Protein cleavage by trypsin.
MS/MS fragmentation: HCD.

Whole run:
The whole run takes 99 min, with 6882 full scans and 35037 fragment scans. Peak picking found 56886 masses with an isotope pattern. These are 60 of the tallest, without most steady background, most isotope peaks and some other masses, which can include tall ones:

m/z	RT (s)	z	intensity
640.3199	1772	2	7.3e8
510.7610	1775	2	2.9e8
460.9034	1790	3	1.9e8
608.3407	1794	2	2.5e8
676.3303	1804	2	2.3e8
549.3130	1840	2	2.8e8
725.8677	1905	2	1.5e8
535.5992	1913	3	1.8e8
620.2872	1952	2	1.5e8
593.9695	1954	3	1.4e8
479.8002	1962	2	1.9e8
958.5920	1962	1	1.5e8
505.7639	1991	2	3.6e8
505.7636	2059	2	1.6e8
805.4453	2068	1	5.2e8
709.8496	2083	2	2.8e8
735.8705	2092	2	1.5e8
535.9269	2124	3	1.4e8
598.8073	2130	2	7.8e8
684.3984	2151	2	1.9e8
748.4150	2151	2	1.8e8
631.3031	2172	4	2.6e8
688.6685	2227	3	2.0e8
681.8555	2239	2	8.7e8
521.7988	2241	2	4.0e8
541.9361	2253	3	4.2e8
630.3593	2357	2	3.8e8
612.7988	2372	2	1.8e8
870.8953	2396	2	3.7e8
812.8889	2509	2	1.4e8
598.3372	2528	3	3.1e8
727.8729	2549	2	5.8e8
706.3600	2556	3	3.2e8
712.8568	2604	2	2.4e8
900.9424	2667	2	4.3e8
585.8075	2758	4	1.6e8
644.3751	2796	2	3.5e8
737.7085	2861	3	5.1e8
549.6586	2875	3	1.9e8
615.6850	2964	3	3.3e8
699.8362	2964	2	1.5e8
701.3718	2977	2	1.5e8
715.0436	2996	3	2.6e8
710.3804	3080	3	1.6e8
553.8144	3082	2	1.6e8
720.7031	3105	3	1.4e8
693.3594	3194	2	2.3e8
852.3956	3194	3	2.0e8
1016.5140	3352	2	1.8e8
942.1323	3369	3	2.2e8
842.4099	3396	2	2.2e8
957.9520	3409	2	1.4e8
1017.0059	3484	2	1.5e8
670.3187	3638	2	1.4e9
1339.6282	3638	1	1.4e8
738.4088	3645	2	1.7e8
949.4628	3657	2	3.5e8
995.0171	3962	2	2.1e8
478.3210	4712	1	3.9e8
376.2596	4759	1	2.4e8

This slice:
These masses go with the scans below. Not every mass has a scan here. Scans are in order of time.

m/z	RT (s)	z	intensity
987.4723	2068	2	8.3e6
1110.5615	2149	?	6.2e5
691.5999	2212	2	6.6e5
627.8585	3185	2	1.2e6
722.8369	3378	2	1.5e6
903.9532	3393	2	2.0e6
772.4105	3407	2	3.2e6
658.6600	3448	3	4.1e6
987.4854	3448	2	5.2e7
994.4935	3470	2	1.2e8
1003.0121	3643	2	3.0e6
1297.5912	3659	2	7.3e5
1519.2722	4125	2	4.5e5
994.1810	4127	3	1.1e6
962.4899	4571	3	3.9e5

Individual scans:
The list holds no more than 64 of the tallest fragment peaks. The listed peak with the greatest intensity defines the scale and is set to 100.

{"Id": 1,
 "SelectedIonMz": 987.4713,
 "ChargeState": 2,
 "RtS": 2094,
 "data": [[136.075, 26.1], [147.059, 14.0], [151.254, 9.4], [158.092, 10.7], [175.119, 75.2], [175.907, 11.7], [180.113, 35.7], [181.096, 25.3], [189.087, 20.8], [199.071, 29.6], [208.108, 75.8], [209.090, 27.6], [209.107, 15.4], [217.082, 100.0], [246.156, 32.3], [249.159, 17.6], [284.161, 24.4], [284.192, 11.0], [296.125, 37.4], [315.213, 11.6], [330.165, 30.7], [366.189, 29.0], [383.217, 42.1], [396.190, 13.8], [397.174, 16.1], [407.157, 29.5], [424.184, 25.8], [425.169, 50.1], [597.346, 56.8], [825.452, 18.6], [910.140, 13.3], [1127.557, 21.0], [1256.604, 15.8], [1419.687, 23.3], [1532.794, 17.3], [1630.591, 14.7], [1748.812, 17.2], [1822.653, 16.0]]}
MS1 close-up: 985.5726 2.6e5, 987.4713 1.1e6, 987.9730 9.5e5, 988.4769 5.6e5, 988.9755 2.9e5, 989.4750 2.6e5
First choice: QPSELYEC[Propionamide]QLDTIHAR
Probability: 75%
Other candidates: other 25%
Annotated peaks: 175.119 is y1; 246.156 is y2; 383.217 is y3; 597.346 is y5; 825.452 is y7; 1127.557 is y9; 1256.604 is y10; 1419.687 is y11; 1748.812 is y14; 158.092 is y1-NH3; 366.189 is y3-NH3; 208.108 is b2-H2O; 209.090 is b2-NH3; 296.125 is b3-NH3; 424.184 is b4-H2O; 425.169 is b4-NH3; 189.087 is SE-CO internal; 199.071 is SE-H2O internal; 217.082 is SE internal; 330.165 is SEL internal; 136.075 is imm(Y)

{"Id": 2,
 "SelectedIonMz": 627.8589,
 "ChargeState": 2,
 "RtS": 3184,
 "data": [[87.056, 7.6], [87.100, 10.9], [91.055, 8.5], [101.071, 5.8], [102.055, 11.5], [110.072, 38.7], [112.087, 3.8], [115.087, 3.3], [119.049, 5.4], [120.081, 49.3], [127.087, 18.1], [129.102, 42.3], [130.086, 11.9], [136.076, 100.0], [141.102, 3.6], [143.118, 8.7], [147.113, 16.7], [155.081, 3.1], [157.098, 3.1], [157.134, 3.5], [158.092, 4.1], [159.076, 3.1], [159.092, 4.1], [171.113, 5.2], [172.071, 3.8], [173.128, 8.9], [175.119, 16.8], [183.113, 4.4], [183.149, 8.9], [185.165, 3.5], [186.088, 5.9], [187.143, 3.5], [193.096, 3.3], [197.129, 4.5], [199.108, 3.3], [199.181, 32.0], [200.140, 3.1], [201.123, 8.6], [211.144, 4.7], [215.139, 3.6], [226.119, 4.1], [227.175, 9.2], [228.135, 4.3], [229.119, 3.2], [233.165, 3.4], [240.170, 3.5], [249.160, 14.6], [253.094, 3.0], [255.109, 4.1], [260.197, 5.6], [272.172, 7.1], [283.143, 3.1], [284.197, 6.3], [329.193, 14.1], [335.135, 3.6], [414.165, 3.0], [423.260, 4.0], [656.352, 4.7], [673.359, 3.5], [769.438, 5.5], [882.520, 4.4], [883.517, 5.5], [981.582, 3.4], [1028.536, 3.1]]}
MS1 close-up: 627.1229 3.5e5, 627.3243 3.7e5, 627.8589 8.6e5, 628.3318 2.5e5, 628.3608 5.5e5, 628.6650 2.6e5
First choice: ILGLNASYYLK
Probability: 99%
Annotated peaks: 147.113 is y1; 260.197 is y2; 423.260 is y3; 673.359 is y5; 1028.536 is y9; 227.175 is b2; 284.197 is b3; 129.102 is y1-H2O; 130.086 is y1-NH3; 199.181 is a2; 414.165 is SYY internal; 87.056 is imm(N); 136.076 is imm(Y)

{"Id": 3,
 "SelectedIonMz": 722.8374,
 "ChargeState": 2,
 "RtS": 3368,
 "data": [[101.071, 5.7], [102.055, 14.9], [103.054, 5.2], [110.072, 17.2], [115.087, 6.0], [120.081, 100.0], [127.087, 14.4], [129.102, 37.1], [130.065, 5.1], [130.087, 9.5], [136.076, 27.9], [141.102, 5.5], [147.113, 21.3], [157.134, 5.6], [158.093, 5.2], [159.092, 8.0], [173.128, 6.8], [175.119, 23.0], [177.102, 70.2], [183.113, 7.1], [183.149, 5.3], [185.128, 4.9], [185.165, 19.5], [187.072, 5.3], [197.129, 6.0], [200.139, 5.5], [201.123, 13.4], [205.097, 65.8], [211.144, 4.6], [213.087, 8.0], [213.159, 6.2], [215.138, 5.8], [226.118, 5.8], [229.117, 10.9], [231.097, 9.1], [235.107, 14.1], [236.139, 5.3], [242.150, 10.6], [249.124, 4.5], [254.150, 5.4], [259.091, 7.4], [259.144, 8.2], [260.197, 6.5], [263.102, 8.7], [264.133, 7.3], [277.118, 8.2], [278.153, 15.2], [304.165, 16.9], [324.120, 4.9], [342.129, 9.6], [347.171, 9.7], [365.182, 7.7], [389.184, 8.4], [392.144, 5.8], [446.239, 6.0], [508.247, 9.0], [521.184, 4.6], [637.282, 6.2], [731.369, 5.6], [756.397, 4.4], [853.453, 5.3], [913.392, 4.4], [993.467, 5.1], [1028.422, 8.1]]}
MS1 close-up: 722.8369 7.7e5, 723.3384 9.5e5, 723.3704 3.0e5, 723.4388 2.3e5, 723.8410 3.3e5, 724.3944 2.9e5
First choice: GFVIDFEETEMK
Probability: 99%
Annotated peaks: 147.113 is y1; 278.153 is y2; 508.247 is y4; 637.282 is y5; 913.392 is y7; 1028.422 is y8; 205.097 is b2; 304.165 is b3; 129.102 is y1-H2O; 130.087 is y1-NH3; 389.184 is y3-H2O; 177.102 is a2; 185.165 is VI-CO internal; 201.123 is ID-CO internal; 213.087 is ET-H2O internal; 213.159 is VI internal; 229.117 is ID internal; 231.097 is ET internal; 235.107 is DF-CO internal; 249.124 is FE-CO internal; 259.091 is EE internal; 263.102 is DF internal; 277.118 is FE internal; 392.144 is DFE internal; 521.184 is DFEE internal; 102.055 is imm(E); 120.081 is imm(F)

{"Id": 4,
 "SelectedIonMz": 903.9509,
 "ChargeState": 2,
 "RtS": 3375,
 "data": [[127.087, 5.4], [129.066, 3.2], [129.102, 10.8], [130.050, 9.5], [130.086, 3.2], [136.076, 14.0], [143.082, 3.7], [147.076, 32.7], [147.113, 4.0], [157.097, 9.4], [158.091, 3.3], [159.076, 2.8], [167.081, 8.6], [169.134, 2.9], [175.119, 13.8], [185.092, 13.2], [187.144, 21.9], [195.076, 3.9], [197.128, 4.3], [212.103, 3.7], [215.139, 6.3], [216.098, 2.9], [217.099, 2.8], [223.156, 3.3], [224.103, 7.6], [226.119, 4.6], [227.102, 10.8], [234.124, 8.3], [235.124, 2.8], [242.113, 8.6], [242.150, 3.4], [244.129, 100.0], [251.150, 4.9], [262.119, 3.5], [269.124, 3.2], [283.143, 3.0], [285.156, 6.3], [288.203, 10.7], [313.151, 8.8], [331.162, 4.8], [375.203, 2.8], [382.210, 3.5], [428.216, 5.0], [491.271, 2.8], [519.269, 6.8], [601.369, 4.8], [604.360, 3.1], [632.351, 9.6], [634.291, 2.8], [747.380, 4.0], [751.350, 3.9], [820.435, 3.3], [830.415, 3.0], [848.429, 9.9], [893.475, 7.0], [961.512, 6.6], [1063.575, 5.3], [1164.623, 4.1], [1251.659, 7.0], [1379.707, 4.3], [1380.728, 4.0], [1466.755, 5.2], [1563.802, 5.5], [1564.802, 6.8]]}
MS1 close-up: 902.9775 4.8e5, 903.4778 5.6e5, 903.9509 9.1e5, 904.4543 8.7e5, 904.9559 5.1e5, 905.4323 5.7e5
First choice: TIDPNGLHLPSFSPSPQ
Probability: 85%
Other candidates: other 15%
Annotated peaks: 147.076 is y1; 244.129 is y2; 331.162 is y3; 428.216 is y4; 215.139 is b2; 848.429 is b8; 961.512 is b9; 1379.707 is b13; 1563.802 is b15; 129.066 is y1-H2O; 130.050 is y1-NH3; 226.119 is y2-H2O; 227.102 is y2-NH3; 313.151 is y3-H2O; 197.128 is b2-H2O; 830.415 is b8-H2O; 187.144 is a2; 820.435 is a8; 157.097 is PS-CO internal; 167.081 is PS-H2O internal; 185.092 is PS internal; 212.103 is PN internal; 223.156 is LH-CO internal; 251.150 is LH internal; 269.124 is PNG internal; 285.156 is NGL internal; 382.210 is PNGL internal; 519.269 is PNGLH internal; 632.351 is PNGLHL internal; 1564.802 is b15 iso1

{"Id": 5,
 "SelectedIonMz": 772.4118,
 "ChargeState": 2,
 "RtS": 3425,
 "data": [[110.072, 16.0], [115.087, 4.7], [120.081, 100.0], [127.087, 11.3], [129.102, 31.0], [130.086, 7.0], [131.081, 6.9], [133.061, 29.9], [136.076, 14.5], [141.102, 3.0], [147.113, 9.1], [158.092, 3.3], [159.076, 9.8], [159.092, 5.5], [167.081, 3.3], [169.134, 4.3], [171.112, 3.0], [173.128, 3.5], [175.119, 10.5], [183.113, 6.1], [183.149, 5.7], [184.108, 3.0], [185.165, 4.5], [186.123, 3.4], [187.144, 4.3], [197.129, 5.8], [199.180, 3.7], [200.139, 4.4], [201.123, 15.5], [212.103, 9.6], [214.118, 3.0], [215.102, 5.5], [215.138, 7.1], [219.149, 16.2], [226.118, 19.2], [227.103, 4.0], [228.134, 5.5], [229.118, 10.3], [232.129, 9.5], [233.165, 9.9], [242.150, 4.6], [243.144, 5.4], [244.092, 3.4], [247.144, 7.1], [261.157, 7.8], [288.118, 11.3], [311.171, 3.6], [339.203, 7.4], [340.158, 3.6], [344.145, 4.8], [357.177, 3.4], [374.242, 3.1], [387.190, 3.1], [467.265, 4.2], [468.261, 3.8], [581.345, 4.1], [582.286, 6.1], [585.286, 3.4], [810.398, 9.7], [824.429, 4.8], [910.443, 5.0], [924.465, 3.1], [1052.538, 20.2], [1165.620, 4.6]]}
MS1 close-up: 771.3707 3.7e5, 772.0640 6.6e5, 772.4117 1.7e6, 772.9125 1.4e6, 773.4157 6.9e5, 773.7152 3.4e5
First choice: KNPQLQDLDIFVN
Probability: 99%
Annotated peaks: 133.061 is y1; 232.129 is y2; 243.144 is b2; 468.261 is b4; 581.345 is b5; 824.429 is b7; 1052.538 is b9; 1165.620 is b10; 214.118 is y2-H2O; 215.102 is y2-NH3; 226.118 is b2-NH3; 339.203 is PQL internal; 344.145 is DLD internal; 357.177 is LQD internal; 467.265 is PQLQ internal; 582.286 is PQLQD internal; 120.081 is imm(F)

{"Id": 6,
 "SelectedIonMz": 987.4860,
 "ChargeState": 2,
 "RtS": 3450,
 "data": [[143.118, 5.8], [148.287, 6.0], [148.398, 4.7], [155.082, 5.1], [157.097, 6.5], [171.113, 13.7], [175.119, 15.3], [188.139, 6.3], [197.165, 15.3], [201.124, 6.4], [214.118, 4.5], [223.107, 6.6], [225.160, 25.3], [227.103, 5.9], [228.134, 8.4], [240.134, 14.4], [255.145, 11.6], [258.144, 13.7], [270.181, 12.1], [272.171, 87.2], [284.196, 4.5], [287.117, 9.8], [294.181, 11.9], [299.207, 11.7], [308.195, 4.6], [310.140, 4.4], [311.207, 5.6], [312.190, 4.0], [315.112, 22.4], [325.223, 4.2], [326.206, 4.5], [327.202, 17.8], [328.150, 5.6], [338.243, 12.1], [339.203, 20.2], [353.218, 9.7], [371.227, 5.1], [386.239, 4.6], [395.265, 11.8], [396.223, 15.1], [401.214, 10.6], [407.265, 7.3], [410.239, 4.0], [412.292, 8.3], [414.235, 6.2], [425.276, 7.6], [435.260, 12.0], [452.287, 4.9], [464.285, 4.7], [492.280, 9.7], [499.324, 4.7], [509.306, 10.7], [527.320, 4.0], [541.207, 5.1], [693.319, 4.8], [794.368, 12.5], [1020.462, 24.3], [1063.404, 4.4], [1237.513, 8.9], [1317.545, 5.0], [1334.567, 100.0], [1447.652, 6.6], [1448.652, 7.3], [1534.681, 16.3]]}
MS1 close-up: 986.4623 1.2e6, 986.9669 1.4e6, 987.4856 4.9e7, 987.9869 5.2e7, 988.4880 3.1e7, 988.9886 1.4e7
First choice: GVLGLSLPGC[Carbamidomethyl]PETYEEPR
Probability: 99%
Annotated peaks: 175.119 is y1; 272.171 is y2; 401.214 is y3; 693.319 is y5; 794.368 is y6; 1020.462 is y8; 1237.513 is y10; 1334.567 is y11; 1447.652 is y12; 1534.681 is y13; 157.097 is b2; 270.181 is b3; 327.202 is b4; 527.320 is b6; 255.145 is y2-NH3; 1317.545 is y11-NH3; 509.306 is b6-H2O; 299.207 is a4; 499.324 is a6; 143.118 is LG-CO internal; 155.082 is PG internal; 171.113 is LG internal; 201.124 is LS internal; 227.103 is PE internal; 240.134 is GLS-H2O internal; 258.144 is GLS internal; 284.196 is LGL internal; 310.140 is PET-H2O internal; 315.112 is PGC[Carbamidomethyl] internal; 328.150 is PET internal; 371.227 is LGLS internal; 541.207 is PGC[Carbamidomethyl]PE internal; 1448.652 is y12 iso1

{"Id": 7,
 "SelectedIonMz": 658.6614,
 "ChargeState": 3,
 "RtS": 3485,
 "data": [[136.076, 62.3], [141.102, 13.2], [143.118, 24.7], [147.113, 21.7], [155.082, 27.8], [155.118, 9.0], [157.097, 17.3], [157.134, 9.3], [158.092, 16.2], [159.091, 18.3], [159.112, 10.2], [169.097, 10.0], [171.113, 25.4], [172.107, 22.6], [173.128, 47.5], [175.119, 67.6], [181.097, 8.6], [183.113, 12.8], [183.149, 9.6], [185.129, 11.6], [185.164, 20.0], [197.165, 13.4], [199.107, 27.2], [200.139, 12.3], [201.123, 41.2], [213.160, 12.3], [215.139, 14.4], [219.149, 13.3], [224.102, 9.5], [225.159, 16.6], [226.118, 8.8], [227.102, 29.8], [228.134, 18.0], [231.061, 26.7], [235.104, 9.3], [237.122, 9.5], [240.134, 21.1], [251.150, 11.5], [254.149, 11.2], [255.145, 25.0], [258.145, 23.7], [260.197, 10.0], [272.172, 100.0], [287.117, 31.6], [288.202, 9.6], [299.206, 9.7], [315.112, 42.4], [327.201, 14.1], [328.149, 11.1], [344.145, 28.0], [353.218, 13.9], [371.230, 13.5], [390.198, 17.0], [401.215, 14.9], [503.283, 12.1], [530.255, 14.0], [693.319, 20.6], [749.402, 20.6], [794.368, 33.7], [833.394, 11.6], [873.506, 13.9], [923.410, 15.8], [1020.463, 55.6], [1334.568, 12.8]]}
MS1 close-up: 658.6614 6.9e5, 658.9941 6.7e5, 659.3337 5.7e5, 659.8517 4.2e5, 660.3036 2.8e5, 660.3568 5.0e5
Same neutral mass as scan 6, at another charge. Shared peaks include that scan's b4, y1, y2, y3, y5, y6, y8 and y11.
First choice: GVLGLSLPGC[Carbamidomethyl]PETYEEPR
Probability: 99%
Annotated peaks: 175.119 is y1; 272.172 is y2; 401.215 is y3; 530.255 is y4; 693.319 is y5; 794.368 is y6; 923.410 is y7; 1020.463 is y8; 1334.568 is y11; 157.097 is b2; 327.201 is b4; 158.092 is y1-NH3; 255.145 is y2-NH3; 299.206 is a4; 240.134 is GLS-H2O internal; 258.145 is GLS internal; 315.112 is PGC[Carbamidomethyl] internal; 328.149 is PET internal; 371.230 is LGLS internal; 136.076 is imm(Y)

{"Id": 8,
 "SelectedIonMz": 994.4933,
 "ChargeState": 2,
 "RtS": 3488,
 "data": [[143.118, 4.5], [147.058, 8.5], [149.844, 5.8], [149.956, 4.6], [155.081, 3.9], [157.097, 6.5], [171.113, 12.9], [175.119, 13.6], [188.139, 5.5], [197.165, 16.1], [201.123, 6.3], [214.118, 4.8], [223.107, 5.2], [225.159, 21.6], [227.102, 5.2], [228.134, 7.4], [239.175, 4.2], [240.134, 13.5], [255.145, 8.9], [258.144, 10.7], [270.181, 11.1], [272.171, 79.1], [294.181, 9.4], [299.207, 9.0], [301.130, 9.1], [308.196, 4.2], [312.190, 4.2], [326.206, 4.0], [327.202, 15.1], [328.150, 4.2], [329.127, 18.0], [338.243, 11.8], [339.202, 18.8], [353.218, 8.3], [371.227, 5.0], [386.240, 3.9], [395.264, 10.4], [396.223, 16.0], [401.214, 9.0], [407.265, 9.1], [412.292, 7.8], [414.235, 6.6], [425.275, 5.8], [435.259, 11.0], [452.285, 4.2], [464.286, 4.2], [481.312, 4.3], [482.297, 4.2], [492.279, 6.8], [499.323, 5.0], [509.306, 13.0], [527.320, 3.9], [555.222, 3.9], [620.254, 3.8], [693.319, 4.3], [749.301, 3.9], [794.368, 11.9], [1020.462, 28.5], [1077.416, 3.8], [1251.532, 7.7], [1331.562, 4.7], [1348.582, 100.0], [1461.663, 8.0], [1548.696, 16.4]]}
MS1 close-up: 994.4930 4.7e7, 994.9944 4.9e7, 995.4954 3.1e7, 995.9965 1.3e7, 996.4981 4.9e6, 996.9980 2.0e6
Against scan 7, the neutral mass is about 14.01 Da heavier. Recurring here: scan 7's b2, b4, y1, y2, y3, y5, y6 and y8. Moved by the same mass: that scan's y11 to 1348.582.
First choice: GVLGLSLPGC[Propionamide]PETYEEPR
Probability: 75%
Other candidates: other 25%
Annotated peaks: 175.119 is y1; 272.171 is y2; 401.214 is y3; 693.319 is y5; 794.368 is y6; 1020.462 is y8; 1251.532 is y10; 1348.582 is y11; 1461.663 is y12; 1548.696 is y13; 157.097 is b2; 270.181 is b3; 327.202 is b4; 527.320 is b6; 255.145 is y2-NH3; 1331.562 is y11-NH3; 509.306 is b6-H2O; 299.207 is a4; 499.323 is a6; 143.118 is LG-CO internal; 155.081 is PG internal; 171.113 is LG internal; 201.123 is LS internal; 227.102 is PE internal; 240.134 is GLS-H2O internal; 258.144 is GLS internal; 328.150 is PET internal; 329.127 is PGC[Propionamide] internal; 371.227 is LGLS internal; 555.222 is PGC[Propionamide]PE internal; 620.254 is PETYE internal; 749.301 is PETYEE internal

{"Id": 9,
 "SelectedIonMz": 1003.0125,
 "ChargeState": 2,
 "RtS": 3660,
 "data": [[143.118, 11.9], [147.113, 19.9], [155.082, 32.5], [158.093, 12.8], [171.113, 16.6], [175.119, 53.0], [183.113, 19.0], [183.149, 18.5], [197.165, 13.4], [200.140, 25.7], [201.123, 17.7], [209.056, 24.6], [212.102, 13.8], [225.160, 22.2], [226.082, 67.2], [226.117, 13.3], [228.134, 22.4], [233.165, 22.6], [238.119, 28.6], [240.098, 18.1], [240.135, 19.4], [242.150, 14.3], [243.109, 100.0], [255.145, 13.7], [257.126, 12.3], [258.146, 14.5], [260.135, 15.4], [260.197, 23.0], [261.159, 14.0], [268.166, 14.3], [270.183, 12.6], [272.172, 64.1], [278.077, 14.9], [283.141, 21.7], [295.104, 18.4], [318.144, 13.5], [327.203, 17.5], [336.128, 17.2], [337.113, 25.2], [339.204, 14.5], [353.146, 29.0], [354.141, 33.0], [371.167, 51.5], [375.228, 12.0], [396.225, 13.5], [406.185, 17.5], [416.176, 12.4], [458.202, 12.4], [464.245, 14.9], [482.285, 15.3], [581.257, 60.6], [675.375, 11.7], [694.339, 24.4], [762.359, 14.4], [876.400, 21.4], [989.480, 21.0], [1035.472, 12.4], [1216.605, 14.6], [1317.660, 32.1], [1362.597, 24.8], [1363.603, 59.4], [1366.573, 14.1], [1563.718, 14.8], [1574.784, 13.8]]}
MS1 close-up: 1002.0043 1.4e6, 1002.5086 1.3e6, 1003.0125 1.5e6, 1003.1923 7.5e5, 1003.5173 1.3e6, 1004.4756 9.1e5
First choice: LPGYGTVTNIINGGLEC[Propionamide]GR
Probability: 70%
Other candidates: other 30%
Annotated peaks: 175.119 is y1; 406.185 is y3; 762.359 is y7; 876.400 is y8; 989.480 is y9; 1216.605 is y11; 1317.660 is y12; 1574.784 is y15; 268.166 is b3; 158.093 is y1-NH3; 183.149 is a2

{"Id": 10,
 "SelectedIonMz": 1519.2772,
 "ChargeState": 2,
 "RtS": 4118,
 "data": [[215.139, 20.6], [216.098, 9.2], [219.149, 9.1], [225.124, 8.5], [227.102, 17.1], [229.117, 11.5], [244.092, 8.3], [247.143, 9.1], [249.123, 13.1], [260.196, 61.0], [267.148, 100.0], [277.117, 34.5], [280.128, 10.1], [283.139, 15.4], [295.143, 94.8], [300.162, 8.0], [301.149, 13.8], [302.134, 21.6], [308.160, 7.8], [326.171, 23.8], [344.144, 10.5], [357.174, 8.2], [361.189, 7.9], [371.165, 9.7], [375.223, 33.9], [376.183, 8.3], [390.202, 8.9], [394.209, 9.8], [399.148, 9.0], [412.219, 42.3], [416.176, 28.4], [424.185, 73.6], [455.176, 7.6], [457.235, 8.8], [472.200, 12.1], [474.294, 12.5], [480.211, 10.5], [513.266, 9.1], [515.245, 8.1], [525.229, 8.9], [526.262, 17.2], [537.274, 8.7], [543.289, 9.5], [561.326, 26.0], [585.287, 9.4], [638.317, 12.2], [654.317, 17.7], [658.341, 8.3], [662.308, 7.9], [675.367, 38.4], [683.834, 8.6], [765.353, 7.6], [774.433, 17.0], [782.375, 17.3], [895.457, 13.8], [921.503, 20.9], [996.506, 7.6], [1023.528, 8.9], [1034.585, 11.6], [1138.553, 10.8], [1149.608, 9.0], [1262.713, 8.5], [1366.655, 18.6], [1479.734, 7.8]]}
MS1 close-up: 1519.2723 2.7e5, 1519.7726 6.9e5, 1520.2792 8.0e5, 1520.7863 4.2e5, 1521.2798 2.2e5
First choice: FFELTPEK[Carbamidomethyl]NQQLQDLDLFVNSVDLK
Probability: 40%
Other candidates: FFELTPEKNQQLQD[Carbamidomethyl]LDLFVNSVDLK 10%; FFELTPE[Carbamidomethyl]KNQQLQDLDLFVNSVDLK 10%; FFEITPE[Carbamidomethyl]KNQQLQDLDIFVNSVDIK 10%; other 30%
Annotated peaks, taking the likeliest candidate: 260.196 is y2; 375.223 is y3; 474.294 is y4; 561.326 is y5; 675.367 is y6; 774.433 is y7; 921.503 is y8; 1034.585 is y9; 1149.608 is y10; 295.143 is b2; 424.185 is b3; 537.274 is b4; 638.317 is b5; 658.341 is y6-NH3; 267.148 is a2; 215.139 is LT internal; 216.098 is QD-CO internal; 219.149 is FV-CO internal; 227.102 is PE internal; 229.117 is DL internal; 244.092 is QD internal; 247.143 is FV internal; 249.123 is FE-CO internal; 277.117 is FE internal; 283.139 is VNS-H2O internal; 301.149 is VNS internal; 302.134 is SVD internal; 344.144 is DLD internal; 357.174 is LQD internal; 361.189 is FVN internal; 371.165 is NQQ internal; 376.183 is DLF internal; 390.202 is FEL internal; 394.209 is PEK[Carbamidomethyl]-H2O internal; 412.219 is PEK[Carbamidomethyl] internal; 416.176 is NSVD internal; 472.200 is QDLD internal; 513.266 is TPEK[Carbamidomethyl] internal; 526.262 is PEK[Carbamidomethyl]N internal; 654.317 is PEK[Carbamidomethyl]NQ internal; 782.375 is PEK[Carbamidomethyl]NQQ internal

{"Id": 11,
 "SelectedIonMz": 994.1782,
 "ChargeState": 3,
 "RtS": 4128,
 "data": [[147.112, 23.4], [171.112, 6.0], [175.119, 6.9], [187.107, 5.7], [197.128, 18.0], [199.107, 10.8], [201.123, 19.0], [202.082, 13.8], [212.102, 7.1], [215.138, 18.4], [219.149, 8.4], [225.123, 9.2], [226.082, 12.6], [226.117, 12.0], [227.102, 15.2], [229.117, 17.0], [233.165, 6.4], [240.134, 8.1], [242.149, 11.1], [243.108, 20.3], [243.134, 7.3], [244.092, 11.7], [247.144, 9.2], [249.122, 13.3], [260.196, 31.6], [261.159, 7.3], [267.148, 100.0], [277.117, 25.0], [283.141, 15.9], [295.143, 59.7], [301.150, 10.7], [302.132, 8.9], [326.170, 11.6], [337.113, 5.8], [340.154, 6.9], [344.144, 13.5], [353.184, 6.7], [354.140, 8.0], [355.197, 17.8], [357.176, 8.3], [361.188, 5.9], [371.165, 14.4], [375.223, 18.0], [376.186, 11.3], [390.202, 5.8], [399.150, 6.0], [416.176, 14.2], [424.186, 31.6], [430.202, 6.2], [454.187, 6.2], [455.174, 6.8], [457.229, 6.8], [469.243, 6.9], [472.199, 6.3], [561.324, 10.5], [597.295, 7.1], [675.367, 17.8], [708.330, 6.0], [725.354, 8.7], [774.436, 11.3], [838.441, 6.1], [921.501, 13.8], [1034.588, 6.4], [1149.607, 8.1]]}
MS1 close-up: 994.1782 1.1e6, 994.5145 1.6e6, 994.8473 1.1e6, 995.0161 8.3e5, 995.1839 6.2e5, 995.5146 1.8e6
First choice: FFEITPEKNQQLQDLDIFVNSVDIK
Probability: 70%
Other candidates: FFELTPEKNQQLQDLDLFVNSVDLK 20%
Annotated peaks, taking the likeliest candidate: 147.112 is y1; 260.196 is y2; 375.223 is y3; 561.324 is y5; 675.367 is y6; 774.436 is y7; 921.501 is y8; 1034.588 is y9; 1149.607 is y10; 295.143 is b2; 424.186 is b3; 267.148 is a2; 283.141 is VNS-H2O internal; 301.150 is VNS internal; 302.132 is SVD internal; 344.144 is DLD internal; 355.197 is PEK internal; 357.176 is LQD internal; 361.188 is FVN internal; 371.165 is NQQ internal; 376.186 is DIF internal; 390.202 is FEI internal; 416.176 is NSVD internal; 457.229 is DLDI internal; 469.243 is PEKN internal; 472.199 is QDLD internal; 597.295 is PEKNQ internal; 725.354 is PEKNQQ internal

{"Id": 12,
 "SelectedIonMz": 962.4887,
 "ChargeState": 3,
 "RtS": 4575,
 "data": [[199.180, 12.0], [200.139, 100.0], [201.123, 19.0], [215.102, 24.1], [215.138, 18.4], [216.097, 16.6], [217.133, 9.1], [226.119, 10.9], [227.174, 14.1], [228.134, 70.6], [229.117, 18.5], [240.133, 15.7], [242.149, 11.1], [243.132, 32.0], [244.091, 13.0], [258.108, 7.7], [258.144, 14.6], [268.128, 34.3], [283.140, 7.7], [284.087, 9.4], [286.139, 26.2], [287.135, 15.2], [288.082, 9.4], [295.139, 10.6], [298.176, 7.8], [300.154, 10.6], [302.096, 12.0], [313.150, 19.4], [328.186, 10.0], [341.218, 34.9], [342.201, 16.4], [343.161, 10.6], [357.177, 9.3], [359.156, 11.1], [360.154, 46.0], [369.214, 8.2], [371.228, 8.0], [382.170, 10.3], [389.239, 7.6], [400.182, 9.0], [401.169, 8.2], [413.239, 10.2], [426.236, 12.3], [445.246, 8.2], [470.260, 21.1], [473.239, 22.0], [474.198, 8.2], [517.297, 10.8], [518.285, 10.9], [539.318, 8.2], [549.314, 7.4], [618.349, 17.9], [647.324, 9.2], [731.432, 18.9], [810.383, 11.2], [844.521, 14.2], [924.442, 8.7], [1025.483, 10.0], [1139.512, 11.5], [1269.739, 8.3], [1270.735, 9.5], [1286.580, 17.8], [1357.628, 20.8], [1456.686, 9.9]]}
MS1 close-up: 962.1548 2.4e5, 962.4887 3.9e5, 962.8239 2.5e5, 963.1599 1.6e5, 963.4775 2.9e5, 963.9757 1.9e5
First choice: [Carbamyl]-ATANPFDLLGDDVEDPSQLILTEQLK
Probability: 35%
Other candidates: other 65%
Annotated peaks: 517.297 is y4; 618.349 is y5; 731.432 is y6; 844.521 is y7; 1269.739 is y11; 216.097 is b2; 287.135 is b3; 371.228 is y3-NH3; 1270.735 is y11 iso1

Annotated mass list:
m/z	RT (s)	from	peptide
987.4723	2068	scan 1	QPSELYEC[Propionamide]QLDTIHAR (uncertain)
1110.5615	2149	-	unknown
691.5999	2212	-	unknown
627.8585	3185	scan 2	ILGLNASYYLK
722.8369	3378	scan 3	GFVIDFEETEMK
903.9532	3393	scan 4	TIDPNGLHLPSFSPSPQ
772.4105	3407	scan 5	KNPQLQDLDIFVN
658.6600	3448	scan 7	GVLGLSLPGC[Carbamidomethyl]PETYEEPR
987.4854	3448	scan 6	GVLGLSLPGC[Carbamidomethyl]PETYEEPR
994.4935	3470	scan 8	GVLGLSLPGC[Propionamide]PETYEEPR (uncertain)
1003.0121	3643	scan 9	LPGYGTVTNIINGGLEC[Propionamide]GR (uncertain)
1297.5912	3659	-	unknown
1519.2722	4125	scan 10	FFELTPEK[Carbamidomethyl]NQQLQDLDLFVNSVDLK (only a guess)
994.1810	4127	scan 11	FFEITPEKNQQLQDLDIFVNSVDIK (I or L uncertain)
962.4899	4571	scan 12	[Carbamyl]-ATANPFDLLGDDVEDPSQLILTEQLK (only a guess)